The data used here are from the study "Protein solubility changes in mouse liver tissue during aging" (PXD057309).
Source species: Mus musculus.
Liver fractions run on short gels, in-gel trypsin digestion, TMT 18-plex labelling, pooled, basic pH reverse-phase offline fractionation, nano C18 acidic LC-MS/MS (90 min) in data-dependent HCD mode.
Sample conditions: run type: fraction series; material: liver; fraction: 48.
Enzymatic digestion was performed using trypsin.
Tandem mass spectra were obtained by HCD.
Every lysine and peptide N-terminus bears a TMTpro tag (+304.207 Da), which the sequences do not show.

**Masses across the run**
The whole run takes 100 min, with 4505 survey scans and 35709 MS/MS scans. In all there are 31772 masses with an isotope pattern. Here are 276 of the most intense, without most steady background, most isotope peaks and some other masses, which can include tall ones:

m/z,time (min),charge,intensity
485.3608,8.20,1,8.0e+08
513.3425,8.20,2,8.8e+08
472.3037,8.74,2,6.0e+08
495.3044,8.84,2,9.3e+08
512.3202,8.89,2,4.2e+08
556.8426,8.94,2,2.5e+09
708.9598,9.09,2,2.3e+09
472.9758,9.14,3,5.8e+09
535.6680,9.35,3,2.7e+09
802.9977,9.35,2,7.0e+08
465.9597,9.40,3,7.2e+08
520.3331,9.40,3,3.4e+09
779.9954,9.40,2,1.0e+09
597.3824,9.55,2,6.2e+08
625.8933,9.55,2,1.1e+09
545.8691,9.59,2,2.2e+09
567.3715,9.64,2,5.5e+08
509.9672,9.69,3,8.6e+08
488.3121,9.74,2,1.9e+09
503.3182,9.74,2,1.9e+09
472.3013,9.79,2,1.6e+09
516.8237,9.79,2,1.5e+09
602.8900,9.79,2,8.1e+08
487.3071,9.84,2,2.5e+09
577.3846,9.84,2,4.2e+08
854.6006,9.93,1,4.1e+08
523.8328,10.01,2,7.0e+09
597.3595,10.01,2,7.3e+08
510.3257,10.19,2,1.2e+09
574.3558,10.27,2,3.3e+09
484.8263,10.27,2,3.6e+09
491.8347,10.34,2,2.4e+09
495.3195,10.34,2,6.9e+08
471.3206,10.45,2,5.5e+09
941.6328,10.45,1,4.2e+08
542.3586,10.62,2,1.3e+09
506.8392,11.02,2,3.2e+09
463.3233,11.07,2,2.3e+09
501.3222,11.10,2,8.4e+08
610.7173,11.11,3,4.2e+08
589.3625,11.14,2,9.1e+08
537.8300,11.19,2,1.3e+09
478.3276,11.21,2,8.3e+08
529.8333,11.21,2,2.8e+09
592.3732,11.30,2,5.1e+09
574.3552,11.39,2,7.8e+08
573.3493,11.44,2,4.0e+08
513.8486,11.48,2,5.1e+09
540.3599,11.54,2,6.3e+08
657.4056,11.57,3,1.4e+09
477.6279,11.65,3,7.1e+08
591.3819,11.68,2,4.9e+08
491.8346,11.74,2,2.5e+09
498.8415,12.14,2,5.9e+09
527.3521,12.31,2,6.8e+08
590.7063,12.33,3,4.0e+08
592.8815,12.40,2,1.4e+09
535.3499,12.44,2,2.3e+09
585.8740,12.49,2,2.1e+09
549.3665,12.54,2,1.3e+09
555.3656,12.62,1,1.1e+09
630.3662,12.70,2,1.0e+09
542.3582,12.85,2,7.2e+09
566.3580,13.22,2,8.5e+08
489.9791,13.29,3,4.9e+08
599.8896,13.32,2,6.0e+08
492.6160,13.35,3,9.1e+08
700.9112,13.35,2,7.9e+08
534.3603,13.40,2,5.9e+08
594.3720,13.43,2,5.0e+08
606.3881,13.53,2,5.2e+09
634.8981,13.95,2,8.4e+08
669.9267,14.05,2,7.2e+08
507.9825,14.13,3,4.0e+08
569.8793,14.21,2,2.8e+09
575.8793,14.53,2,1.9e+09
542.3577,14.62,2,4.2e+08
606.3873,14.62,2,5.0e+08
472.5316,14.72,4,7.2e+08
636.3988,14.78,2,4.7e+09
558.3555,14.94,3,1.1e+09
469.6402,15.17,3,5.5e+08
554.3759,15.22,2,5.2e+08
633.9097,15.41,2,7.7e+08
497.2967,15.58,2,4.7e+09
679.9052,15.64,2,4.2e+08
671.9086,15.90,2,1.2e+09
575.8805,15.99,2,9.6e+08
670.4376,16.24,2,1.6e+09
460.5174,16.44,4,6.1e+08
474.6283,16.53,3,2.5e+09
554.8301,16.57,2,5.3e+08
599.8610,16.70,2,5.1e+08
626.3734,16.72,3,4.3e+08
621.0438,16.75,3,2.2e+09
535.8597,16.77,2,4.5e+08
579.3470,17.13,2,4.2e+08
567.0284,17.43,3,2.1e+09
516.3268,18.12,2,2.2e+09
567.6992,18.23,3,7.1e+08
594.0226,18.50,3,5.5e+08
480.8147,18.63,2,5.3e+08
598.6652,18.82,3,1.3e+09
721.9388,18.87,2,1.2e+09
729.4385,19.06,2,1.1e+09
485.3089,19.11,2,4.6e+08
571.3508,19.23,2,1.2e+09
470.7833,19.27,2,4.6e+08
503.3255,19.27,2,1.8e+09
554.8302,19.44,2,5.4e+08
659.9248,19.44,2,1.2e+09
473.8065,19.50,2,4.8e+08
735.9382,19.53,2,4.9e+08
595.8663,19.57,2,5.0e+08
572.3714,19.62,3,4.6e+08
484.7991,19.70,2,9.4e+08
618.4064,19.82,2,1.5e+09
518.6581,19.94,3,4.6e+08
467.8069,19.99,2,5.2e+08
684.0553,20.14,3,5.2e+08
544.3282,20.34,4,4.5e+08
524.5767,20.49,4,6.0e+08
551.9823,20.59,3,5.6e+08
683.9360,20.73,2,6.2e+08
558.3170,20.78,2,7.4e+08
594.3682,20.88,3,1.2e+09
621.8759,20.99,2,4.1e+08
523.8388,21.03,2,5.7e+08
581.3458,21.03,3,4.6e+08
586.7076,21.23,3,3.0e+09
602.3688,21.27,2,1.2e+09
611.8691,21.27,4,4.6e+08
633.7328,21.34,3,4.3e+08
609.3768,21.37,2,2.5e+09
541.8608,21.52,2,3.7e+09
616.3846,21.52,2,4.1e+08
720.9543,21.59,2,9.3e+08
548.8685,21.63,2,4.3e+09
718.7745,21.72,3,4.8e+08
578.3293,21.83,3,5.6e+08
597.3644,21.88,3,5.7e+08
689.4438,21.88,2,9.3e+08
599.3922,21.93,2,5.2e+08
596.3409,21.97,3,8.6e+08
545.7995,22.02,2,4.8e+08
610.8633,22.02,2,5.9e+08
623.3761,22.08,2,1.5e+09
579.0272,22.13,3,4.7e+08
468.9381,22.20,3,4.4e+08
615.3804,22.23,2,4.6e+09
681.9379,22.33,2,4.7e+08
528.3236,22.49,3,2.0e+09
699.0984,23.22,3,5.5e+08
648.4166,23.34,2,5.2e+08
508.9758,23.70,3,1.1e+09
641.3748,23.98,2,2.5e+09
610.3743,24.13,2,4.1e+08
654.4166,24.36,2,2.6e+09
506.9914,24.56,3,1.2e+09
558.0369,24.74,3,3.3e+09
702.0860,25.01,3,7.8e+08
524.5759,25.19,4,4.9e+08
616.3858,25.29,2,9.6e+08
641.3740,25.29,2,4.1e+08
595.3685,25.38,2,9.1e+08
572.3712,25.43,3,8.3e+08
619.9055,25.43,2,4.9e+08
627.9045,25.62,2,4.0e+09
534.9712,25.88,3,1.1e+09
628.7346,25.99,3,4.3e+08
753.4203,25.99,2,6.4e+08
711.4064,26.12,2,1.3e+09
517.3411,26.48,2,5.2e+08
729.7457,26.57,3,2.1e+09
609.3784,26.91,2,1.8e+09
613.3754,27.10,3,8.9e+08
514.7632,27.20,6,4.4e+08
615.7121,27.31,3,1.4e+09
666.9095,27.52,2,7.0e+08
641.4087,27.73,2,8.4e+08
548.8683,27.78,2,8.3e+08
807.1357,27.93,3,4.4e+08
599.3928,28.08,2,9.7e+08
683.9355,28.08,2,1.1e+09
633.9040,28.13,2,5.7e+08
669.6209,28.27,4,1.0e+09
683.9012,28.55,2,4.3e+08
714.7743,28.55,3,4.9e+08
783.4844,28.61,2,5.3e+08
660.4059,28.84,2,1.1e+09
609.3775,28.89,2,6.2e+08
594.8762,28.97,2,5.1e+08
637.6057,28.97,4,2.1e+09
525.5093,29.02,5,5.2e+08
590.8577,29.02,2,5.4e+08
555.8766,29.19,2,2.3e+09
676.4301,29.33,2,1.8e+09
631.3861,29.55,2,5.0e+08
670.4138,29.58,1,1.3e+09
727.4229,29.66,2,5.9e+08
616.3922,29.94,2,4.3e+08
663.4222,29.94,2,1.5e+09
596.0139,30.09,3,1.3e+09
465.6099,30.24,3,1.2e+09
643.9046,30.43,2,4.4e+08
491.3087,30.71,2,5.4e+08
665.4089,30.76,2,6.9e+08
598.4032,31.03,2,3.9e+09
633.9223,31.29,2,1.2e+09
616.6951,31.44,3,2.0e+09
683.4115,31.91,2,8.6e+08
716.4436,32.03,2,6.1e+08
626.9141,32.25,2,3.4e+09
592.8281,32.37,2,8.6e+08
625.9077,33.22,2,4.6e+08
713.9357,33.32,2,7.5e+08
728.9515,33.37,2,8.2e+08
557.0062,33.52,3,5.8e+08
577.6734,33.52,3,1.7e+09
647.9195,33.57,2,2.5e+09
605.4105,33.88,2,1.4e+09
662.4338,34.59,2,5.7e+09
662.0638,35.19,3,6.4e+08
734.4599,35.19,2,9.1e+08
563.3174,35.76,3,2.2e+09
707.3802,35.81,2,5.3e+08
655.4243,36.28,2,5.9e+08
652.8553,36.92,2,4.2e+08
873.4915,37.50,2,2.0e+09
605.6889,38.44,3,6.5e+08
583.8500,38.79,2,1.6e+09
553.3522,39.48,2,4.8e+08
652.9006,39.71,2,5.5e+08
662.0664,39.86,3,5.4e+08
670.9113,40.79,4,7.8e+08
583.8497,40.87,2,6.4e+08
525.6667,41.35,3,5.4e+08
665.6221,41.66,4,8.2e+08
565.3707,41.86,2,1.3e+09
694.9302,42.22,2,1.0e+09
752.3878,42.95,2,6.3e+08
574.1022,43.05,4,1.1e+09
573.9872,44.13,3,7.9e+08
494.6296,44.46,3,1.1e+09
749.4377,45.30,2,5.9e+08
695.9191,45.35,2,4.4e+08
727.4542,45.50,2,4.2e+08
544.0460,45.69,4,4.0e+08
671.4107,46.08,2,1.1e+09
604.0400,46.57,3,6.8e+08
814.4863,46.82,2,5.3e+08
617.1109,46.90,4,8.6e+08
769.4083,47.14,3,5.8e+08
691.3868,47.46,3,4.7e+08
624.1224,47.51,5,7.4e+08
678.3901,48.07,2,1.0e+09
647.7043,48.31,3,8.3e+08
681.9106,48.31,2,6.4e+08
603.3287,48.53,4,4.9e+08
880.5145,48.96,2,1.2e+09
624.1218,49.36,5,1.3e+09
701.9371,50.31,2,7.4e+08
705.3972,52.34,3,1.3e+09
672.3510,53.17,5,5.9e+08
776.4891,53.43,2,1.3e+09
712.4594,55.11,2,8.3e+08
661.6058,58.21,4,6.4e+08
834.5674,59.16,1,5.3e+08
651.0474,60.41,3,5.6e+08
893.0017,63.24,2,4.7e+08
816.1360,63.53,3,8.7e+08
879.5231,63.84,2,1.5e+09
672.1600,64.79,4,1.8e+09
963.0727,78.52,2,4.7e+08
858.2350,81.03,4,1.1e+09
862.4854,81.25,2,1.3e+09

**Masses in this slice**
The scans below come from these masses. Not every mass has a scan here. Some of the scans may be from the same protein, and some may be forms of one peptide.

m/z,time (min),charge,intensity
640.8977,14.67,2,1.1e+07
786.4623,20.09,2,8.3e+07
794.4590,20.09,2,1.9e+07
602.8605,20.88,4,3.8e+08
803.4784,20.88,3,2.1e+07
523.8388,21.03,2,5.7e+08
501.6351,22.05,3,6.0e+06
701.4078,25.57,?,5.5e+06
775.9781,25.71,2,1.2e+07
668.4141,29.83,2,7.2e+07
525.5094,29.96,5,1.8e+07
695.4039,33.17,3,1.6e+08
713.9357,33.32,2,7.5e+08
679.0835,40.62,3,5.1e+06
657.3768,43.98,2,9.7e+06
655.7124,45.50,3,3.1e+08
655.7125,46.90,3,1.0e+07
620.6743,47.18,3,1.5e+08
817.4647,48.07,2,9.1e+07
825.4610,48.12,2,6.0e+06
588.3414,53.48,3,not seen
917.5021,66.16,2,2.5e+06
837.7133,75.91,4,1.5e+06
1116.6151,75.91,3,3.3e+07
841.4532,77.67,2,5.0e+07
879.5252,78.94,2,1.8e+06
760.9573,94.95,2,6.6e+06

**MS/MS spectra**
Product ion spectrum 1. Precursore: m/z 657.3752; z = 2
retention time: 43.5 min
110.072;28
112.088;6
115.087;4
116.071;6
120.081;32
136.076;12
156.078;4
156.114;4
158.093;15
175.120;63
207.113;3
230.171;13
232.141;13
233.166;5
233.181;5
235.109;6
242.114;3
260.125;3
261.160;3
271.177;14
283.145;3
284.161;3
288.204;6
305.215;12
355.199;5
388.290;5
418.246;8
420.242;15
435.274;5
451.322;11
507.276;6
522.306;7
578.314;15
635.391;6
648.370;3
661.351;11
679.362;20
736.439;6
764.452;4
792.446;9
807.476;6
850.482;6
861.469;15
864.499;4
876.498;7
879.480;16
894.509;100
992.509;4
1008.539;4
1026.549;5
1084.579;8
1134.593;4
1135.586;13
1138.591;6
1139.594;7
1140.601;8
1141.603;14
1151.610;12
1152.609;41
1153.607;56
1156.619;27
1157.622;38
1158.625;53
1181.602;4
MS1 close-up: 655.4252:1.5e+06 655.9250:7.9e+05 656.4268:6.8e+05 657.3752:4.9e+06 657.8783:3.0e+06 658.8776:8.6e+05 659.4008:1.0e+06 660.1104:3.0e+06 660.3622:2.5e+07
Fragment assignments: immonium R-NH3 at 112.088, immonium F at 120.081, y(1)-NH3 at 158.093, y(1) at 175.120, internal SF-CO at 207.113, internal FL-CO at 233.166, internal SF at 235.109, internal SAT-H2O at 242.114, internal SAT at 260.125, internal FL at 261.160, y(2)-NH3 at 271.177, y(2) at 288.204, whole tag at 305.215, y(3)-NH3 at 418.246, b(1) at 420.242, y(3) at 435.274, b(2) at 507.276, y(4) at 522.306, b(3) at 578.314, y(5) at 635.391, p-H2O(2+) at 648.370, b(4)-H2O at 661.351, b(4) at 679.362, y(6) at 736.439, a(5) at 764.452, b(5) at 792.446, y(7) at 807.476, b(6)-H2O at 861.469, y(8)-H2O at 876.498, b(6) at 879.480, y(8) at 894.509, b(7)-H2O at 1008.539, b(7) at 1026.549
Suggested sequence: DSATLSFLR - 0.99
Source protein: UDP-glucuronosyltransferase 1A6 (Ugt1a6, Q64435)

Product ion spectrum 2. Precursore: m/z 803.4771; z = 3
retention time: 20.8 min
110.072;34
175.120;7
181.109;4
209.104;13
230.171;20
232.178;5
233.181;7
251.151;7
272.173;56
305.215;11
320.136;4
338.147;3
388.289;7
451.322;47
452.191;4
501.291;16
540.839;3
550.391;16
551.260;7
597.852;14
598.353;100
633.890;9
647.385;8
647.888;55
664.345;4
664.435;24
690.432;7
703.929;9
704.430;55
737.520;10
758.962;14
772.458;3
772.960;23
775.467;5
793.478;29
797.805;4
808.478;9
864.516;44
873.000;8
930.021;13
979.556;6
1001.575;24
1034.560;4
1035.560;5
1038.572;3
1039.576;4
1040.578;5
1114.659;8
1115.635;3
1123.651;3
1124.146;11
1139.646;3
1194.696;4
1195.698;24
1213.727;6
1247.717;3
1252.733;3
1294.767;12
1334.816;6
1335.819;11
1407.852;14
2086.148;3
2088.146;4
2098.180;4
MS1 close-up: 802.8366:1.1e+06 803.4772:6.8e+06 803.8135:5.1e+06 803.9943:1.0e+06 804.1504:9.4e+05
Fragment assignments: immonium H at 110.072, internal HA-CO at 181.109, internal HA at 209.104, internal LH at 251.151, whole tag at 305.215, internal HAE-H2O at 320.136, internal HAE at 338.147, y(1) at 451.322, internal HAEN at 452.191, y(6)(2+) at 501.291, b(4)(2+) at 540.839, y(2) at 550.391, b(5)(2+) at 598.353, b(6)(2+) at 647.888, y(3) at 664.435, b(7)(2+) at 704.430, b(1) at 737.520, b(8)(2+) at 772.960, y(4)-H2O at 775.467, y(4) at 793.478, p-NH3(3+) at 797.805, b(9)(2+) at 808.478, y(5) at 864.516, b(10)(2+) at 873.000, b(11)(2+) at 930.021, b(12)(2+) at 979.556, y(6) at 1001.575, y(7) at 1114.659, b(5) at 1195.698, y(8) at 1213.727, b(6) at 1294.767, b(7) at 1407.852
Suggested sequence: KTQNDVLHAENVK - 0.99
Source protein: Radixin (Rdx, P26043)

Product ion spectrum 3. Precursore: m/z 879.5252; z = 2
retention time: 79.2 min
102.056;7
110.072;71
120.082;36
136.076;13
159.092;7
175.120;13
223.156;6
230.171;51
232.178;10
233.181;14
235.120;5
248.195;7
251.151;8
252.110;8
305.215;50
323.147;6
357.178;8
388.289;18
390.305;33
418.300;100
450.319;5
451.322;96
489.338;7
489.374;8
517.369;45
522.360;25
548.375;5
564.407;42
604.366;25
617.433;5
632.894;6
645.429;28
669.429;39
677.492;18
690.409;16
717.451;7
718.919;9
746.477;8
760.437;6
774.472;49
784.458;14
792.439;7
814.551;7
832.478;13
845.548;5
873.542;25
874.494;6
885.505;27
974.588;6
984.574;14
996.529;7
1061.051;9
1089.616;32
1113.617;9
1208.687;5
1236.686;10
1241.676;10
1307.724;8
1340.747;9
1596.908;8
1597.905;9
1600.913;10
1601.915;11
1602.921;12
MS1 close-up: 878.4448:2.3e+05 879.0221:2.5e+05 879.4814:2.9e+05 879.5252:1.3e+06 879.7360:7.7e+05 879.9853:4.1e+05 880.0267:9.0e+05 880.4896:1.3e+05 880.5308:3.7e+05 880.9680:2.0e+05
Fragment assignments: immonium E at 102.056, immonium F at 120.082, whole tag at 305.215, internal VQE at 357.178, a(1) at 390.305, b(1) at 418.300, y(1) at 451.322, a(2) at 489.374, b(2) at 517.369, y(2) at 522.360, a(3) at 617.433, b(3) at 645.429, y(3) at 669.429, a(4) at 746.477, b(4) at 774.472, y(4) at 784.458, a(5) at 845.548, b(5) at 873.542, y(5) at 885.505, b(6) at 974.588, y(6) at 984.574, b(7) at 1089.616, y(7) at 1113.617, a(8) at 1208.687, b(8) at 1236.686, y(8) at 1241.676, b(9) at 1307.724, y(9) at 1340.747
Suggested sequence: LVQEVTDFAK - 0.99
Source protein: Albumin (Alb, P07724)

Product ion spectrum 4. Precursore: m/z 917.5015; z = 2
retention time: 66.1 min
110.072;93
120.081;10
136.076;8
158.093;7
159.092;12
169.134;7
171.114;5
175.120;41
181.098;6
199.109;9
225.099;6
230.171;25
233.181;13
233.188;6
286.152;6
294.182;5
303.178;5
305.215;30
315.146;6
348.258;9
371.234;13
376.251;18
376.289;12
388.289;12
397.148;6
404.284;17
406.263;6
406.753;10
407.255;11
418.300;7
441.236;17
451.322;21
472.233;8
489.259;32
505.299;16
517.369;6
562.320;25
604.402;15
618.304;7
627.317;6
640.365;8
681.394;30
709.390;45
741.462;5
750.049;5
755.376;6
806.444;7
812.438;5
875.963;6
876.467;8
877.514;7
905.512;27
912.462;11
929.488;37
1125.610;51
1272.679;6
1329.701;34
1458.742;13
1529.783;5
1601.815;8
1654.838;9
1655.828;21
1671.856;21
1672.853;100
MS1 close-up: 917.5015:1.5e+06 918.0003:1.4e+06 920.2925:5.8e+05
Fragment assignments: immonium F at 120.081, y(1)-NH3 at 158.093, immonium W at 159.092, internal PT-CO at 171.114, y(1) at 175.120, internal PT-H2O at 181.098, internal PT at 199.109, y(2)-NH3 at 286.152, internal PVP at 294.182, y(2) at 303.178, whole tag at 305.215, internal WQ at 315.146, a(1) at 348.258, b(1) at 376.251, internal PTIE at 441.236, y(3)-NH3 at 472.233, y(3) at 489.259, b(2) at 505.299, b(3) at 562.320, y(4) at 618.304, internal PTIEW at 627.317, a(4) at 681.394, b(4) at 709.390, internal PTIEWQ at 755.376, b(5) at 806.444, a(6) at 877.514, b(6) at 905.512, y(7)-NH3 at 912.462, y(7) at 929.488, y(9) at 1125.610, y(10) at 1272.679, y(11) at 1329.701, y(12) at 1458.742
Suggested sequence: AEGFPVPTIEWQR - 0.99
Source protein: Papilin (Papln, Q9EPX2)

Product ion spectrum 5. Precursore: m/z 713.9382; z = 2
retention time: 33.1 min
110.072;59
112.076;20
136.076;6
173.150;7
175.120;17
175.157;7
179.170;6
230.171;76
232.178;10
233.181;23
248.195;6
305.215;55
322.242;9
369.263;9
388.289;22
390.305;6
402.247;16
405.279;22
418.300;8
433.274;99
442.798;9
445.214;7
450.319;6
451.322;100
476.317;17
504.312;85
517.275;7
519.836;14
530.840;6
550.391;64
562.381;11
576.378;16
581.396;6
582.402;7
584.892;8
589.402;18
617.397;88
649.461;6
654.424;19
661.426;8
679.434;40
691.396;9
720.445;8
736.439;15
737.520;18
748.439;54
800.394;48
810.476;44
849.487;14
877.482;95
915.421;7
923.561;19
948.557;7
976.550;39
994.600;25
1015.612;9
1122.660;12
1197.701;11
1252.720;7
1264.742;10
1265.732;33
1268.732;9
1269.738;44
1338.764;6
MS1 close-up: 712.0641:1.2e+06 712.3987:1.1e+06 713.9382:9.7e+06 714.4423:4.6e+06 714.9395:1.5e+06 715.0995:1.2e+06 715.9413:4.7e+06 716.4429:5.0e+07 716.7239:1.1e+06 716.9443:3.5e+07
Fragment assignments: whole tag at 305.215, a(1) at 405.279, b(1) at 433.274, internal ALME at 445.214, y(1) at 451.322, a(2) at 476.317, b(2) at 504.312, y(2) at 550.391, a(3) at 589.402, b(3) at 617.397, y(3)-H2O at 661.426, y(3) at 679.434, a(4) at 720.445, b(4) at 748.439, y(4) at 810.476, a(5) at 849.487, b(5) at 877.482, y(5) at 923.561, a(6) at 948.557, b(6) at 976.550, y(6) at 994.600
Suggested sequence: QALMEVK - 0.99
Source protein: Hexokinase-1 (Hk1, P17710)

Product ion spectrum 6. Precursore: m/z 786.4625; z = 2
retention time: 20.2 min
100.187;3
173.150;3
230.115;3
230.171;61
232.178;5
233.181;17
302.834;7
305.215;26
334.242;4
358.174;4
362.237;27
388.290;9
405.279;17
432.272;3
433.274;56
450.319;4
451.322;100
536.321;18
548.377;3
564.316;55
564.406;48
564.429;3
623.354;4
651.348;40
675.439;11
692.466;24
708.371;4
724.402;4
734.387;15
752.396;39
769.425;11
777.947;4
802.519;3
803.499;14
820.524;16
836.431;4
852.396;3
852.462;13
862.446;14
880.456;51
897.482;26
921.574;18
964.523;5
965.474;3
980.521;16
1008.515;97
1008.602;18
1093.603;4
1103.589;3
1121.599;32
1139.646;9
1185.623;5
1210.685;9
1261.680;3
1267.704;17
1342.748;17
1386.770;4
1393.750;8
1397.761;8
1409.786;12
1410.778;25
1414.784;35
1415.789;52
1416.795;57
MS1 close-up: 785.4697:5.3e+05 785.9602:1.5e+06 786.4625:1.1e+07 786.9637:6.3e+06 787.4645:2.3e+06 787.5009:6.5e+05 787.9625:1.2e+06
Fragment assignments: internal TQ at 230.115, whole tag at 305.215, a(1) at 334.242, internal TQQ at 358.174, b(1) at 362.237, a(2) at 405.279, b(2) at 433.274, y(1) at 451.322, a(3) at 536.321, b(3) at 564.316, y(2) at 564.406, a(4) at 623.354, b(4) at 651.348, y(3)-NH3 at 675.439, y(3) at 692.466, a(5) at 724.402, b(5)-H2O at 734.387, b(5) at 752.396, p-NH3(2+) at 777.947, y(4)-H2O at 802.519, y(4)-NH3 at 803.499, y(4) at 820.524, a(6) at 852.462, b(6)-H2O at 862.446, b(6) at 880.456, y(5) at 921.574, a(7) at 980.521, b(7) at 1008.515, y(6) at 1008.602, a(8) at 1093.603, b(8)-H2O at 1103.589, b(8) at 1121.599, y(7) at 1139.646, y(8) at 1210.685
Suggested sequence: GAMSTQQIK - 0.99
Source protein: Alanine--tRNA ligase, cytoplasmic (Aars1, Q8BGQ7)

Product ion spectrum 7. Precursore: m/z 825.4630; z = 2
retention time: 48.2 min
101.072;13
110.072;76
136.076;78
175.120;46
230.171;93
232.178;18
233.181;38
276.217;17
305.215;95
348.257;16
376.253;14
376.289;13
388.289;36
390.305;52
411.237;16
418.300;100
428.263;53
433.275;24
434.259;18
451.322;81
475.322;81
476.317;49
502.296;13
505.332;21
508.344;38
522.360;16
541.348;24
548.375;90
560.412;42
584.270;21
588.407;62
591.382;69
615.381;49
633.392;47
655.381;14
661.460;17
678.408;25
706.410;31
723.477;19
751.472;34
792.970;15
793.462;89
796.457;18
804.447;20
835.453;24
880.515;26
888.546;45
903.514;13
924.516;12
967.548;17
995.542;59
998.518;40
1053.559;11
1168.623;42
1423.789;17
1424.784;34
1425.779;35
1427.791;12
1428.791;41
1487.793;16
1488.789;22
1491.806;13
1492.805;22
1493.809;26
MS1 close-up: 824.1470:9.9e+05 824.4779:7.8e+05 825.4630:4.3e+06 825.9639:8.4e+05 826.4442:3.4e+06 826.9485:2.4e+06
Fragment assignments: immonium Y at 136.076, whole tag at 305.215, a(1) at 390.305, b(1) at 418.300, y(1) at 451.322, b(2) at 475.322, y(2) at 508.344, a(3) at 560.412, b(3) at 588.407, y(3)-CH4SO at 591.382, y(3) at 655.381, y(4)-CH4SO at 706.410, a(4) at 723.477, b(4) at 751.472, p-CH4SO(2+) at 793.462, y(5)-CH4SO at 835.453, b(5) at 880.515, a(6) at 967.548, b(6) at 995.542, y(6)-CH4SO at 998.518, y(8)-CH4SO at 1168.623
Suggested sequence: LGIYEDM[Oxidation]GK - 0.99
Source protein: Alpha-N-acetylgalactosaminidase (Naga, Q9QWR8)

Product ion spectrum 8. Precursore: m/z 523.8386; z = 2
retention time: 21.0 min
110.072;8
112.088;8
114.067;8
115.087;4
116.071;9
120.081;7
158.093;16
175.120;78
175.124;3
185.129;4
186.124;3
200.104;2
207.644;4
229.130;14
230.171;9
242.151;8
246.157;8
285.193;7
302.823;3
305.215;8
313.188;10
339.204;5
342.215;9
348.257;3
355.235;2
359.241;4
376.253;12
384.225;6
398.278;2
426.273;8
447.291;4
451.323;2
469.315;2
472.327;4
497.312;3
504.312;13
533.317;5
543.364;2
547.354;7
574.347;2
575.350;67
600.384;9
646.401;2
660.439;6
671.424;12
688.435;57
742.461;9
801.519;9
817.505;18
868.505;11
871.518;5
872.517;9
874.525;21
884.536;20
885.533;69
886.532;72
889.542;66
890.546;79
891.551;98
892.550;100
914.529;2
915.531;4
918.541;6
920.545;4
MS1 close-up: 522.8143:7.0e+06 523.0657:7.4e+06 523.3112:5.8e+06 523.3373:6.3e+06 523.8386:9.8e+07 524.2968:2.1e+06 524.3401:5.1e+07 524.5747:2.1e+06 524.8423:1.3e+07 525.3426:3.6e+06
Fragment assignments: immonium R-NH3 at 112.088, y(1)-NH3 at 158.093, y(1) at 175.120, internal AGA at 200.104, y(2)-NH3 at 229.130, internal GAL at 242.151, y(2) at 246.157, whole tag at 305.215, internal AGAL at 313.188, y(3)-NH3 at 342.215, a(1) at 348.257, internal GALL at 355.235, y(3) at 359.241, b(1) at 376.253, b(2) at 447.291, y(4) at 472.327, b(3) at 504.312, y(5) at 543.364, a(4) at 547.354, b(4) at 575.350, y(6) at 600.384, a(5) at 660.439, y(7) at 671.424, b(5) at 688.435, b(6) at 801.519
Suggested sequence: AAGALLAR - 0.99
Source protein: Glutamate--cysteine ligase regulatory subunit (Gclm, O09172)

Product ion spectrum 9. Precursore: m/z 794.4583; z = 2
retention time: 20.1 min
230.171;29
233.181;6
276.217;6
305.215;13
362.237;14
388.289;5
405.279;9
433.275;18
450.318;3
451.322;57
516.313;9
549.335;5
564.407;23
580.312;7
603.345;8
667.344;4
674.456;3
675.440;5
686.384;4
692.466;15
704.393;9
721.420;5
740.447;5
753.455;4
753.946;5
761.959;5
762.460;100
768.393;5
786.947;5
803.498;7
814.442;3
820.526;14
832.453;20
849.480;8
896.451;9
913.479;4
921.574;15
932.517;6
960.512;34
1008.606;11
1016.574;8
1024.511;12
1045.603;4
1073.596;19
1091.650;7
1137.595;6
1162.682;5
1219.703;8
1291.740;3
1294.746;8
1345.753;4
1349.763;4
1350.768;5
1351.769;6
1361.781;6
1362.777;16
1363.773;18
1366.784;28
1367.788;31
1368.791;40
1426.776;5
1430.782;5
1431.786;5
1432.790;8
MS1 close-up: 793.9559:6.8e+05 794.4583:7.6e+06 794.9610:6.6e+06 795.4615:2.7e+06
Compared with scan 6, this peptide measures about 15.99 Da heavier. Recurring here: that scan's b(1), b(2), y(1), y(2), y(3), y(4), y(5) and y(6). Moved by the same mass: scan 6's b(3) to 580.312, b(4) to 667.344, b(5) to 768.393, b(6) to 896.451, b(7) to 1024.511.
Fragment assignments: whole tag at 305.215, b(1) at 362.237, a(2) at 405.279, b(2) at 433.275, y(1) at 451.322, b(3)-CH4SO at 516.313, y(2) at 564.407, b(3) at 580.312, b(4)-CH4SO at 603.345, b(4) at 667.344, y(3)-H2O at 674.456, y(3)-NH3 at 675.440, y(3) at 692.466, b(5)-CH4SO at 704.393, p-CH4SO(2+) at 762.460, b(5) at 768.393, y(4)-NH3 at 803.498, y(4) at 820.526, b(6)-CH4SO at 832.453, b(6) at 896.451, y(5) at 921.574, b(7)-CH4SO at 960.512, y(6) at 1008.606, b(7) at 1024.511, b(8)-CH4SO at 1073.596, y(7)-CH4SO at 1091.650, b(8) at 1137.595, y(8)-CH4SO at 1162.682
Suggested sequence: GAM[Oxidation]STQQIK - 0.99
Source protein: Alanine--tRNA ligase, cytoplasmic (Aars1, Q8BGQ7)

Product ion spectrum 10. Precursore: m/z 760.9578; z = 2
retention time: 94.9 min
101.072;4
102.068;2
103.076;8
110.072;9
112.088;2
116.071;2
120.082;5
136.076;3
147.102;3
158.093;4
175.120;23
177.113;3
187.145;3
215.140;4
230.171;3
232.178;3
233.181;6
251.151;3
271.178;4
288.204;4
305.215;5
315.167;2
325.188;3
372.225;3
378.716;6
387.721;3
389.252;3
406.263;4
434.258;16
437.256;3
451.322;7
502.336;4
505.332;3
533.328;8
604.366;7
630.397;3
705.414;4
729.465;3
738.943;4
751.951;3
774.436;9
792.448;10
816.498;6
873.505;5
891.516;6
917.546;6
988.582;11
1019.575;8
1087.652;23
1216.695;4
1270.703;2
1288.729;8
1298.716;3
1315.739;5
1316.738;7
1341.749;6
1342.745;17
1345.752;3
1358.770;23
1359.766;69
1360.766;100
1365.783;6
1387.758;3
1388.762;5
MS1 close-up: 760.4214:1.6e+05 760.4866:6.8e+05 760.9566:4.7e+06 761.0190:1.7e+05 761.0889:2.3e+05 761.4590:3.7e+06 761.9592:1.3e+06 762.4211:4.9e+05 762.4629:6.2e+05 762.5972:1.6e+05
Fragment assignments: immonium Q at 101.072, immonium R-NH3 at 112.088, y(1)-NH3 at 158.093, y(1) at 175.120, y(2)-NH3 at 271.178, y(2) at 288.204, whole tag at 305.215, internal SVQ at 315.167, y(3)-NH3 at 372.225, y(3) at 389.252, a(1) at 406.263, b(1) at 434.258, y(4) at 502.336, a(2) at 505.332, b(2) at 533.328, b(3) at 604.366, y(5) at 630.397, b(4) at 705.414, y(6) at 729.465, p-H2O(2+) at 751.951, b(5)-H2O at 774.436, b(5) at 792.448, y(7) at 816.498, b(6)-H2O at 873.505, b(6) at 891.516, y(8) at 917.546, y(9) at 988.582, b(7) at 1019.575, y(10) at 1087.652
Suggested sequence: EVATSVQLTLR - 0.99
Source protein: Uricase (Uox, P25688)

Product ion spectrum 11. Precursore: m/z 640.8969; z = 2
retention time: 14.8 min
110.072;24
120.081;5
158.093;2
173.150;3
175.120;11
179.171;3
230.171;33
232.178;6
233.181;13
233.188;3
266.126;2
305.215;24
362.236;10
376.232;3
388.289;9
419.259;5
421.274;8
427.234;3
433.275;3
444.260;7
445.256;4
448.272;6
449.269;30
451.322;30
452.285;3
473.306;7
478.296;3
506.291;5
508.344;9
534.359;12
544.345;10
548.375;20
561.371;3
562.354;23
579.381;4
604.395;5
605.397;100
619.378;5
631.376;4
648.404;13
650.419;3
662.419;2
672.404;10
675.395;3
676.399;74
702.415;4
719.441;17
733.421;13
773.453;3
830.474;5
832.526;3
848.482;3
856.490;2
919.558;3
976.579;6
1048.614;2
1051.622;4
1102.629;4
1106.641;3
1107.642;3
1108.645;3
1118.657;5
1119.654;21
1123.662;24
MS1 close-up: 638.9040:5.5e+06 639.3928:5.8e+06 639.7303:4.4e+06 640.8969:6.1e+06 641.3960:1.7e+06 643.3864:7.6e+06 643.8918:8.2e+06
Fragment assignments: whole tag at 305.215, b(1) at 362.236, a(2) at 421.274, b(2) at 449.269, y(1) at 451.322, y(2) at 508.344, a(3) at 534.359, b(3)-H2O at 544.345, b(3) at 562.354, y(3) at 605.397, a(4) at 648.404, b(4) at 676.399, y(4)-NH3 at 702.415, y(4) at 719.441, b(5) at 773.453, b(6) at 830.474, y(5) at 832.526, y(6) at 919.558
Suggested sequence: GSLNPGK - 0.99
Source protein: Hexokinase-1 (Hk1, P17710) (or a close relative)

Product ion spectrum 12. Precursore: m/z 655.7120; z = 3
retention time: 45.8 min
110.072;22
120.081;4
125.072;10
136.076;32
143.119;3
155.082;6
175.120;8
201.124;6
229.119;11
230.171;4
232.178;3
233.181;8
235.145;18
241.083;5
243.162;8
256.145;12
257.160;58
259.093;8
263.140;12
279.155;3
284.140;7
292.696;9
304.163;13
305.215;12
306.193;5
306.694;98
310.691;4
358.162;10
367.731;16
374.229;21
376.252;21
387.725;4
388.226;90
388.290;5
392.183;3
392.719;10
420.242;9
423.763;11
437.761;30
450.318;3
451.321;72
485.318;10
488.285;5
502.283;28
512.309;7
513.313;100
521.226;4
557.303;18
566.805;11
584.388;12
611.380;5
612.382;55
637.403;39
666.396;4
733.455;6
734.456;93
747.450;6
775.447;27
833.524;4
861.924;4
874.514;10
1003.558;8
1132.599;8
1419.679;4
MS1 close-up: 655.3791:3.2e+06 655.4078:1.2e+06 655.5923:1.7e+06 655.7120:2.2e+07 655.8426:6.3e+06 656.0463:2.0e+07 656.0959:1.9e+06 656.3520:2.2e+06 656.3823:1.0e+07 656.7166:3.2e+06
Fragment assignments: immonium H at 110.072, immonium Y at 136.076, internal VE-CO at 201.124, internal VE at 229.119, internal VY-CO at 235.145, internal EE-H2O at 241.083, internal PW-CO at 256.145, b(2)(2+) at 257.160, internal EE at 259.093, internal VY at 263.140, internal PW at 284.140, whole tag at 305.215, b(3)(2+) at 306.694, y(2)-NH3(2+) at 310.691, internal VEE at 358.162, y(3)(2+) at 367.731, b(1) at 376.252, b(4)(2+) at 388.226, internal YVE at 392.183, b(5)(2+) at 437.761, y(1) at 451.321, a(2) at 485.318, b(6)(2+) at 502.283, b(2) at 513.313, internal YVEE at 521.226, b(7)(2+) at 566.805, a(3) at 584.388, b(3) at 612.382, y(2) at 637.403, y(3) at 734.456, a(4) at 747.450, b(4) at 775.447, y(4) at 833.524, b(5) at 874.514, b(6) at 1003.558, b(7) at 1132.599
Suggested sequence: AHVYVEEVPWK - 0.99
Source protein: Uricase (Uox, P25688)

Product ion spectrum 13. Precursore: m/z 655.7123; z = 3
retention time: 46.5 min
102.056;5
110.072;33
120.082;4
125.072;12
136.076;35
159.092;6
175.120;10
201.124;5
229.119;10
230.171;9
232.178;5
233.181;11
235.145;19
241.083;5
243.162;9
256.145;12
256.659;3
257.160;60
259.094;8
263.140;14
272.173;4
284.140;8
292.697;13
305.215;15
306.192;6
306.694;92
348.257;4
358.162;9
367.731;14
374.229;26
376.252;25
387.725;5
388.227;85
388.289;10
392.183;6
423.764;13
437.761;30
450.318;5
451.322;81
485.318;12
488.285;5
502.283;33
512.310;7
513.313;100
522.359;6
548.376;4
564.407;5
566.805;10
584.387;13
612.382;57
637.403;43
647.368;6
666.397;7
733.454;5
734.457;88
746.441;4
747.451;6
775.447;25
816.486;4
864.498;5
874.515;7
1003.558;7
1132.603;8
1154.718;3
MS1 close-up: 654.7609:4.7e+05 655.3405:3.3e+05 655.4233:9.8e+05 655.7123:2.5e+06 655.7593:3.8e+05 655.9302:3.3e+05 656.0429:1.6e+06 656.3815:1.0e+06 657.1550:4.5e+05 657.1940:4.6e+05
Same precursor as scan 12. Shared peaks include that scan's b(6), b(6)(2+), b(7), b(7)(2+), y(1), y(2), y(3) and y(3)(2+).
Fragment assignments: immonium E at 102.056, immonium H at 110.072, immonium Y at 136.076, immonium W at 159.092, internal VE-CO at 201.124, internal VE at 229.119, internal VY-CO at 235.145, internal EE-H2O at 241.083, internal PW-CO at 256.145, b(2)(2+) at 257.160, internal EE at 259.094, internal VY at 263.140, internal PW at 284.140, whole tag at 305.215, b(3)(2+) at 306.694, a(1) at 348.257, internal VEE at 358.162, y(3)(2+) at 367.731, b(1) at 376.252, b(4)(2+) at 388.227, internal YVE at 392.183, b(5)(2+) at 437.761, y(1) at 451.322, a(2) at 485.318, b(6)(2+) at 502.283, b(2) at 513.313, b(7)(2+) at 566.805, a(3) at 584.387, b(3) at 612.382, y(2) at 637.403, y(3) at 734.457, a(4) at 747.451, b(4) at 775.447, b(5) at 874.515, b(6) at 1003.558, b(7) at 1132.603
Suggested sequence: AHVYVEEVPWK - 0.99
Source protein: Uricase (Uox, P25688)

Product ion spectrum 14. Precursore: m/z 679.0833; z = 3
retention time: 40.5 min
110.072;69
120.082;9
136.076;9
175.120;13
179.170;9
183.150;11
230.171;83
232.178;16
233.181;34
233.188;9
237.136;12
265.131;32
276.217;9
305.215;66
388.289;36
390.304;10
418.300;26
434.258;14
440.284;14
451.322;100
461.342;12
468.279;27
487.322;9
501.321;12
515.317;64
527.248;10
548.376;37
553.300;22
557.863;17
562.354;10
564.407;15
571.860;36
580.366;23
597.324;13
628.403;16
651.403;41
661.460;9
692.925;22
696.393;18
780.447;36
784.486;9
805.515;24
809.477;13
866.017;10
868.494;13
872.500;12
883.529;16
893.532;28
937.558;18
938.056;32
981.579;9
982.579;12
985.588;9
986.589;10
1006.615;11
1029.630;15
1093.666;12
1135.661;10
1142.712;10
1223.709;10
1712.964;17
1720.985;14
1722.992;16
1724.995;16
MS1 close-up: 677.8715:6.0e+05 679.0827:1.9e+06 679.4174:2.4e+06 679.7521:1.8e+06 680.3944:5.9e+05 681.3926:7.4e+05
Fragment assignments: immonium Y at 136.076, whole tag at 305.215, a(1) at 440.284, y(1) at 451.322, b(1) at 468.279, b(3)(2+) at 515.317, y(2)-H2O at 562.354, b(4)(2+) at 571.860, y(2) at 580.366, b(5)(2+) at 628.403, y(3) at 651.403, b(6)(2+) at 692.925, y(4) at 780.447, y(8)(2+) at 784.486, y(5) at 893.532, y(6) at 1006.615, b(3) at 1029.630, y(7) at 1135.661, b(4) at 1142.712
Suggested sequence: YKEIIEAEK - 0.99
Source protein: Integrin alpha-9 (Itga9, B8JK39)

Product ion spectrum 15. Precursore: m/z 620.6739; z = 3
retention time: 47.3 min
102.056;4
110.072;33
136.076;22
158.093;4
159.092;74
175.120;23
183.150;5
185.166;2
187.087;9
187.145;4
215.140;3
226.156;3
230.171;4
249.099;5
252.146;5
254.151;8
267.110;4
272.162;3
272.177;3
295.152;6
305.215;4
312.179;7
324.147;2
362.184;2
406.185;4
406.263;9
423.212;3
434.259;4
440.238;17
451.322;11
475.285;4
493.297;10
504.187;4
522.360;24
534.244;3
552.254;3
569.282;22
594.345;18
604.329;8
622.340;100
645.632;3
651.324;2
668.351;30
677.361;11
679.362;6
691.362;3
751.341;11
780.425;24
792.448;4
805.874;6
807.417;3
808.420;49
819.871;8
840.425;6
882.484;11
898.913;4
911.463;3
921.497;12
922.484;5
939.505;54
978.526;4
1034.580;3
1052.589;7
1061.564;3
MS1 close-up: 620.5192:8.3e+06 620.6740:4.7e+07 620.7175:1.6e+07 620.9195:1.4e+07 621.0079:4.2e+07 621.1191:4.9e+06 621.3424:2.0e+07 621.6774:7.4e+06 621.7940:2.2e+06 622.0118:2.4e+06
Fragment assignments: immonium E at 102.056, immonium H at 110.072, y(1)-NH3 at 158.093, immonium W at 159.092, y(1) at 175.120, internal TI-CO at 187.145, internal TI at 215.140, internal IGT-H2O at 254.151, internal IGT at 272.162, y(2)-NH3 at 295.152, whole tag at 305.215, y(2) at 312.179, b(1) at 406.263, y(3)-NH3 at 423.212, y(3) at 440.238, b(2)-H2O at 475.285, b(2) at 493.297, y(4)-NH3 at 552.254, y(4) at 569.282, a(3) at 594.345, b(3)-H2O at 604.329, b(3) at 622.340, y(5)-NH3 at 651.324, y(5) at 668.351, a(4) at 780.425, b(4) at 808.420, y(7) at 882.484, b(5) at 921.497, y(8)-NH3 at 922.484, y(8) at 939.505, b(6) at 978.526, y(9)-H2O at 1034.580, y(9) at 1052.589, b(7)-H2O at 1061.564
Suggested sequence: TSEWIGTIVEQHR - 0.50; or TSEWIGTLVEQHR - 0.50
Mass alone cannot separate the I and L versions.
Source protein: 3 beta-hydroxysteroid dehydrogenase/Delta 5-->4-isomerase type 1 (Hsd3b1, P24815) (or a close relative)

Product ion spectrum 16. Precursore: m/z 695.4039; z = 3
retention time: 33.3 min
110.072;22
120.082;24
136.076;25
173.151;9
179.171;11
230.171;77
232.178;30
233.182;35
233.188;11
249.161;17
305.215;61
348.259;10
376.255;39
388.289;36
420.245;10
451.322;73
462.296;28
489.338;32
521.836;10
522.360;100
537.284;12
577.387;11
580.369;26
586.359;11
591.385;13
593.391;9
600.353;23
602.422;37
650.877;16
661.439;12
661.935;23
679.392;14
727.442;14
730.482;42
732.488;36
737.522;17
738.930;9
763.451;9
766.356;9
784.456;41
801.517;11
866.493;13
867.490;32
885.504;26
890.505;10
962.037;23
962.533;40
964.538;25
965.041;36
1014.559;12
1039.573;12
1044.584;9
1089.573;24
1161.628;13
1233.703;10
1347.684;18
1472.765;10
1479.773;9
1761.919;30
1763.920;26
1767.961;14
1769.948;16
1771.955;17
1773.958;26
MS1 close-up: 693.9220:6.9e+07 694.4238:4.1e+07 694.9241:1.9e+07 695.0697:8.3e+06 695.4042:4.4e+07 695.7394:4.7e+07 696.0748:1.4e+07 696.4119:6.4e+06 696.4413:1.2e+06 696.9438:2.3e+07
Fragment assignments: immonium F at 120.082, whole tag at 305.215, y(1) at 451.322, b(3)(2+) at 462.296, y(2) at 580.369, b(5)(2+) at 600.353, b(6)(2+) at 650.877, b(7)(2+) at 679.392, y(3) at 727.442, b(1) at 737.522, y(4) at 784.456, y(5)-H2O at 867.490, y(5) at 885.504, y(6) at 1014.559, y(7) at 1161.628, y(9) at 1347.684
Suggested sequence: KGEFETGFEK - 0.99
Source protein: Eukaryotic peptide chain release factor GTP-binding subunit ERF3B (Gspt2, Q149F3) (or a close relative)

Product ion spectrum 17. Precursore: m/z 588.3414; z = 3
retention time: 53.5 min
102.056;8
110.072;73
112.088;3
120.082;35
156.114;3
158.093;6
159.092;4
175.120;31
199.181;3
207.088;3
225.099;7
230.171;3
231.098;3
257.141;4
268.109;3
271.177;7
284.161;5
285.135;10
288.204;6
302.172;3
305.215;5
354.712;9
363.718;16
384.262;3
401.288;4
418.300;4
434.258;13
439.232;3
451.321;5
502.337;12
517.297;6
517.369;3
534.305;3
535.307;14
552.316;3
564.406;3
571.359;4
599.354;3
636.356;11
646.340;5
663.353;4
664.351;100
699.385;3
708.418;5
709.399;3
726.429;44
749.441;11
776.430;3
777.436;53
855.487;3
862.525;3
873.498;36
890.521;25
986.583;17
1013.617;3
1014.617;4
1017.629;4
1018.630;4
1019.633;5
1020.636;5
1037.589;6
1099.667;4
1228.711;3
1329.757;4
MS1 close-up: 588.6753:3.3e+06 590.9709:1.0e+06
Fragment assignments: immonium E at 102.056, immonium H at 110.072, immonium R-NH3 at 112.088, immonium F at 120.082, y(1)-NH3 at 158.093, y(1) at 175.120, internal HS-H2O at 207.088, internal HS at 225.099, internal TE at 231.098, internal FH-CO at 257.141, y(2)-NH3 at 271.177, internal STL-H2O at 284.161, internal FH at 285.135, y(2) at 288.204, internal STL at 302.172, whole tag at 305.215, y(6)-H2O(2+) at 354.712, y(6)(2+) at 363.718, y(3)-NH3 at 384.262, y(3) at 401.288, b(1) at 434.258, internal HSTL at 439.232, y(4) at 502.337, b(2)-H2O at 517.297, b(2) at 535.307, y(5)-H2O at 571.359, a(3) at 636.356, b(3)-H2O at 646.340, b(3) at 664.351, y(6)-H2O at 708.418, y(6)-NH3 at 709.399, y(6) at 726.429, a(4) at 749.441, b(4) at 777.436, y(7)-H2O at 855.487, a(5) at 862.525, y(7) at 873.498, b(5) at 890.521, y(8) at 986.583, b(6) at 1037.589, y(9) at 1099.667, y(10) at 1228.711, y(11) at 1329.757
Suggested sequence: ETEILFHSTLLR - 0.99
Source protein: Nucleolar protein 6 (Nol6, Q8R5K4)

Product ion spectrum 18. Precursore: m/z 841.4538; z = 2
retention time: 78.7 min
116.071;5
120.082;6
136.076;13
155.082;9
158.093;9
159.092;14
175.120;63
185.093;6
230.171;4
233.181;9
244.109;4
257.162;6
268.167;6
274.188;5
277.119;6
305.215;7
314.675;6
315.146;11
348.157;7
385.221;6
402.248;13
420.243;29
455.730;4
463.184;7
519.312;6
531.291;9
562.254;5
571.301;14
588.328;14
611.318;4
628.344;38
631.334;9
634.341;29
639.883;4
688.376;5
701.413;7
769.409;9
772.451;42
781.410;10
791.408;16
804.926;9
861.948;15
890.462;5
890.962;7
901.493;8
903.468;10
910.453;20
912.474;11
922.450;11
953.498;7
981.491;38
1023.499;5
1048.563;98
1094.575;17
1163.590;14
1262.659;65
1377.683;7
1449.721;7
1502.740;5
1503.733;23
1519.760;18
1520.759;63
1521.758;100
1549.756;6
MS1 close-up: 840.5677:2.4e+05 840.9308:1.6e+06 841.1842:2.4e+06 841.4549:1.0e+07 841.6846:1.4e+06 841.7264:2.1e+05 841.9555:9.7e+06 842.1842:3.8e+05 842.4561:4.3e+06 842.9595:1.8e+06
Fragment assignments: immonium F at 120.082, y(1)-NH3 at 158.093, immonium W at 159.092, y(1) at 175.120, internal WG at 244.109, y(2)-NH3 at 257.162, y(2) at 274.188, internal FE at 277.119, whole tag at 305.215, internal WGA at 315.146, internal FEA at 348.157, y(4)-NH3 at 385.221, y(4) at 402.248, b(1) at 420.243, internal DFEA at 463.184, b(2) at 519.312, y(5)-NH3 at 571.301, y(5) at 588.328, b(3) at 634.341, y(6) at 701.413, y(7) at 772.451, b(4) at 781.410, y(8) at 901.493, b(5) at 910.453, a(6) at 953.498, b(6) at 981.491, y(9) at 1048.563, b(7) at 1094.575, y(10) at 1163.590, y(11) at 1262.659
Suggested sequence: DVDFEAIWGAVR - 0.99
Source protein: Uricase (Uox, P25688)

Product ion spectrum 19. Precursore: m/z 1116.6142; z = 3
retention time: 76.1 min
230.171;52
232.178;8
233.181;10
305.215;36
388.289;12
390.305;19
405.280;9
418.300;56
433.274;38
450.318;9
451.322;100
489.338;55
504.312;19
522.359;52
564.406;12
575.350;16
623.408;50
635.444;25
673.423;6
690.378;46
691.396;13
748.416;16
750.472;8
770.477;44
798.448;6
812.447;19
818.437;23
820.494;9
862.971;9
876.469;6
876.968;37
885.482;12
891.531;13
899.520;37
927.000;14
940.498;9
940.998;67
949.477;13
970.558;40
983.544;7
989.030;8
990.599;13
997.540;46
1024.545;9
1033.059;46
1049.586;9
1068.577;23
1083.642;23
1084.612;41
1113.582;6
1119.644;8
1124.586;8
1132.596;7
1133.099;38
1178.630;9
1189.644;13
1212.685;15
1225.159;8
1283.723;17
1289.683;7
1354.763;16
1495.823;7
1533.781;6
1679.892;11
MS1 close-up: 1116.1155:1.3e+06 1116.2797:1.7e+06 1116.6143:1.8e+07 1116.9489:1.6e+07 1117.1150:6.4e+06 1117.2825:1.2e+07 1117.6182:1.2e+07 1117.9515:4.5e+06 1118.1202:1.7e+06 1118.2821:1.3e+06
Fragment assignments: whole tag at 305.215, a(1) at 405.280, b(1) at 433.274, y(1) at 451.322, b(2) at 504.312, y(2) at 522.359, b(3) at 575.350, y(3) at 623.408, b(4) at 690.378, b(7)(2+) at 691.396, b(8)(2+) at 748.416, y(4) at 770.477, b(9)(2+) at 812.447, b(5) at 818.437, y(13)(2+) at 862.971, b(10)(2+) at 876.968, y(5) at 899.520, y(14)(2+) at 927.000, b(11)(2+) at 940.998, b(6) at 949.477, y(6) at 970.558, b(12)-NH3(2+) at 989.030, b(12)(2+) at 997.540, b(13)-NH3(2+) at 1024.545, b(13)(2+) at 1033.059, b(14)(2+) at 1068.577, y(7) at 1083.642, b(15)-NH3(2+) at 1124.586, b(15)(2+) at 1133.099, b(16)(2+) at 1189.644, y(8) at 1212.685, b(17)(2+) at 1225.159, y(9) at 1283.723, b(18)(2+) at 1289.683, y(10) at 1354.763, b(8) at 1495.823
Suggested sequence: QAADQMKNQEQLAAELAEFTAK - 0.99
Source protein: Radixin (Rdx, P26043)
Likely interfering peptide: IAPSFAVESM[Oxidation]EDALK (2+), giving b(2) at 489.338, y(2) at 564.406, y(3) at 635.444, b(4) at 673.423, y(4) at 750.472, b(5) at 820.494, b(6) at 891.531, b(7) at 990.599, y(7) at 1113.582, b(8) at 1119.644

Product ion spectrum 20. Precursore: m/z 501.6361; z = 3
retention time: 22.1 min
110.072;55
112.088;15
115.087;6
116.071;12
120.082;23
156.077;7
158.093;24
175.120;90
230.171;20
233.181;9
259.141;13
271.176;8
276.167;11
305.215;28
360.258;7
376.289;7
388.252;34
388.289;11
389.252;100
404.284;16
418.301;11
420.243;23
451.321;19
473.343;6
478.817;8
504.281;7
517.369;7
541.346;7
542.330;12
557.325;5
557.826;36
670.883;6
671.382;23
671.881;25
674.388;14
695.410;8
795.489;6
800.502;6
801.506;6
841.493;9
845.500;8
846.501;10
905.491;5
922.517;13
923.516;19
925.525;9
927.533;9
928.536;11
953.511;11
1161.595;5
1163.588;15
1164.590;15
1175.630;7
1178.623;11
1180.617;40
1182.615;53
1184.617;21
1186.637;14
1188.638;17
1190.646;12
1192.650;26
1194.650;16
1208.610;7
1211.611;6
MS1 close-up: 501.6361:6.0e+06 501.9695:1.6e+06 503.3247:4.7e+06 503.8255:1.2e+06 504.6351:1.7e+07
Fragment assignments: immonium R-NH3 at 112.088, immonium F at 120.082, y(1)-NH3 at 158.093, y(1) at 175.120, y(2)-NH3 at 259.141, y(2) at 276.167, whole tag at 305.215, y(3) at 389.252, b(1) at 420.243, y(4) at 504.281, y(6)(2+) at 542.330, b(4)(2+) at 557.826, internal FKD at 695.410
Suggested sequence: DFKDITR - 0.98
Source protein: ATP-dependent RNA helicase DDX50 (Ddx50, Q99MJ9)

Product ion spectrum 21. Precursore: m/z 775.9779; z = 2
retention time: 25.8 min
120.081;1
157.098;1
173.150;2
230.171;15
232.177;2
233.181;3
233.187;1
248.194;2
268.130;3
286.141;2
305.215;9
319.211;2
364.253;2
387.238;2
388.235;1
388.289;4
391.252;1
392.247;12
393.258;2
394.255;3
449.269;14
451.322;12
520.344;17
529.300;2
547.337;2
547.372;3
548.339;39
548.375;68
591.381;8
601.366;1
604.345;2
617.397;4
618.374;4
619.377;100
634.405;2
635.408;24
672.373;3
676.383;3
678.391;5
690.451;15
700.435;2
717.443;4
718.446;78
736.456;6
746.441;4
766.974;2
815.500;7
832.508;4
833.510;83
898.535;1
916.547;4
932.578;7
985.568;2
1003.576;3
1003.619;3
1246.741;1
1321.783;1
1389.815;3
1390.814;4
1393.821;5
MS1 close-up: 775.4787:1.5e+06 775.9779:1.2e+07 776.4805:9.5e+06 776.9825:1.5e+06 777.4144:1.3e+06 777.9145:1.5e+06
Fragment assignments: internal GV at 157.098, internal PTS-H2O at 268.130, internal PTS at 286.141, whole tag at 305.215, a(1) at 364.253, b(1) at 392.247, b(2) at 449.269, y(1) at 451.322, a(3) at 520.344, b(3) at 548.339, y(2) at 548.375, a(4) at 591.381, b(4)-H2O at 601.366, y(3)-H2O at 617.397, b(4) at 619.377, y(3) at 635.408, a(5) at 690.451, b(5)-H2O at 700.435, b(5) at 718.446, y(4) at 736.456, p-H2O(2+) at 766.974, b(6) at 815.500, y(5) at 833.510, b(7)-H2O at 898.535, b(7) at 916.547, y(6) at 932.578, b(8)-H2O at 985.568, b(8) at 1003.576, y(7) at 1003.619
Suggested sequence: SGVAVPTSPK - 0.99
Source protein: Programmed cell death protein 4 (Pdcd4, Q61823)

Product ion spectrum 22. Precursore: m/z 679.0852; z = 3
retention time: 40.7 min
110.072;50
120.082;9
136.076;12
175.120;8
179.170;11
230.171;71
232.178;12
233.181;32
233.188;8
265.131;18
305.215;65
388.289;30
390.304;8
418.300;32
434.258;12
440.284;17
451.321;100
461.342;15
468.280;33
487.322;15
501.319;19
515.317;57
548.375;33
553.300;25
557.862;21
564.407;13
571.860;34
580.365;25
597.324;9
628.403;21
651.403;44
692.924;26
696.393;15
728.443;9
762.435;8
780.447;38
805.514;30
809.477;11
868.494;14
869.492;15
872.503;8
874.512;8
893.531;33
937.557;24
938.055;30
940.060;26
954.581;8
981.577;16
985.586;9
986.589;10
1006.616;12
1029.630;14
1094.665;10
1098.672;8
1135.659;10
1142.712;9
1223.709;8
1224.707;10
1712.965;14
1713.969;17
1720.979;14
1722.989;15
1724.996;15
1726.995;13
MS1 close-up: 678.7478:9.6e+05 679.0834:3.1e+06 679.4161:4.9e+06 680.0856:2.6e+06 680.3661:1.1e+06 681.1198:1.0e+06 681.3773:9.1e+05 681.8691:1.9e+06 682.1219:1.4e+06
Same precursor as scan 14 and at about the same time. Recurring here: scan 14's b(6)(2+), y(1), y(2), y(3), y(4), y(5), y(6) and y(7).
Fragment assignments: immonium Y at 136.076, whole tag at 305.215, a(1) at 440.284, y(1) at 451.321, b(1) at 468.280, b(3)(2+) at 515.317, b(4)(2+) at 571.860, y(2) at 580.365, b(5)(2+) at 628.403, y(3) at 651.403, b(6)(2+) at 692.924, b(7)(2+) at 728.443, y(4)-H2O at 762.435, y(4) at 780.447, y(5) at 893.531, y(6) at 1006.616, b(3) at 1029.630, y(7) at 1135.659, b(4) at 1142.712
Suggested sequence: YKEIIEAEK - 0.99
Source protein: Integrin alpha-9 (Itga9, B8JK39)

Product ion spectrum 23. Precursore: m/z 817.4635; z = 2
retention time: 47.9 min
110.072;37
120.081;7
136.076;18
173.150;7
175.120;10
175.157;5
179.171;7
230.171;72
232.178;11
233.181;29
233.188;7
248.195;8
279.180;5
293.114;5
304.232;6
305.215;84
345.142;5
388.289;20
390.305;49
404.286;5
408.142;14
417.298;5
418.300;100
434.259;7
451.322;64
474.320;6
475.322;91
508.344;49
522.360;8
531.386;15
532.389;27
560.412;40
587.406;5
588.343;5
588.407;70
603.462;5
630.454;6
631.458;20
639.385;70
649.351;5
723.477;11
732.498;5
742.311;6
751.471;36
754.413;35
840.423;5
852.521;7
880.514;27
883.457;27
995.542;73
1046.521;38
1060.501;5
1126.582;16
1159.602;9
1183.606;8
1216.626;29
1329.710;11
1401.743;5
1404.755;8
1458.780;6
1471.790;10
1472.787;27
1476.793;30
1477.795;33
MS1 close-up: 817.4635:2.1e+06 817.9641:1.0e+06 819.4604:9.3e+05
Relative to scan 7, this peptide measures about 16.00 Da lighter. The peaks in common include scan 7's b(1), b(2), b(3), b(4), b(5), b(6), y(1) and y(2). Shifted by that mass: scan 7's y(3) to 639.385.
Fragment assignments: immonium Y at 136.076, internal YE at 293.114, whole tag at 305.215, a(1) at 390.305, internal YED at 408.142, b(1) at 418.300, y(1) at 451.322, b(2) at 475.322, y(2) at 508.344, a(3) at 560.412, b(3) at 588.407, y(3) at 639.385, a(4) at 723.477, b(4) at 751.471, y(4) at 754.413, a(5) at 852.521, b(5) at 880.514, y(5) at 883.457, b(6) at 995.542, y(6) at 1046.521, b(7) at 1126.582, y(7) at 1159.602, b(8) at 1183.606, y(8) at 1216.626
Suggested sequence: LGIYEDMGK - 0.99
Source protein: Alpha-N-acetylgalactosaminidase (Naga, Q9QWR8)

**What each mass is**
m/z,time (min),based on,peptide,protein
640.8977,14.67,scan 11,GSLNPGK,Hk1 (or a close relative)
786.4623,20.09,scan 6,GAMSTQQIK,Aars1
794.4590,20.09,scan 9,GAM[Oxidation]STQQIK,Aars1
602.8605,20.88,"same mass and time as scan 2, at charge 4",KTQNDVLHAENVK,Rdx
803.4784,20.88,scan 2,KTQNDVLHAENVK,Rdx
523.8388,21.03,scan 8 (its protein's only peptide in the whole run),AAGALLAR,Gclm (rests on one peptide)
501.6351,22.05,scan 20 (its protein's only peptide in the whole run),DFKDITR,Ddx50 (rests on one peptide)
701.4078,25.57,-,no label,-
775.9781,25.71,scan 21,SGVAVPTSPK,Pdcd4
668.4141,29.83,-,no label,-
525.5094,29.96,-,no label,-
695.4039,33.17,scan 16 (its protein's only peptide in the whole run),KGEFETGFEK,Gspt2 (or a close relative) (rests on one peptide)
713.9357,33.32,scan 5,QALMEVK,Hk1
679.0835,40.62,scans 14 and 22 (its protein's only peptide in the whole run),YKEIIEAEK,Itga9 (rests on one peptide)
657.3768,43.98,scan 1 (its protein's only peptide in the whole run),DSATLSFLR,Ugt1a6 (rests on one peptide)
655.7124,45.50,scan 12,AHVYVEEVPWK,Uox
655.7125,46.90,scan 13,AHVYVEEVPWK,Uox
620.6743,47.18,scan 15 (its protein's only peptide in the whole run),TSEWIGTIVEQHR (I or L uncertain),Hsd3b1 (or a close relative) (rests on one peptide)
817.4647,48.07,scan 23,LGIYEDMGK,Naga
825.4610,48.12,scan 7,LGIYEDM[Oxidation]GK,Naga
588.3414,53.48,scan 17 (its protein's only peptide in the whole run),ETEILFHSTLLR,Nol6 (rests on one peptide)
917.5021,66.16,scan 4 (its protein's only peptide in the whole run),AEGFPVPTIEWQR,Papln (rests on one peptide)
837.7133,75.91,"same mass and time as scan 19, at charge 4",QAADQMKNQEQLAAELAEFTAK,Rdx
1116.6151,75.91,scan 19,QAADQMKNQEQLAAELAEFTAK,Rdx
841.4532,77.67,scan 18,DVDFEAIWGAVR,Uox
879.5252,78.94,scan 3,LVQEVTDFAK,Alb
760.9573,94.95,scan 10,EVATSVQLTLR,Uox

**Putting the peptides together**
- Scans 2 and 19: 2 peptides of Radixin (Rdx, P26043). These scans cover residues 406-427 and 544-556 of its 583 residues.
- Scans 5 and 11: 2 peptides of Hexokinase-1 (Hk1, P17710). These scans cover residues 340-346 and 538-544 of its 974 residues. 1 of the peptides could also come from a close relative.
- Scans 10, 12, 13 and 18: 3 peptides of Uricase (Uox, P25688). These scans cover residues 42-52, 108-118 and 203-214 of its 303 residues.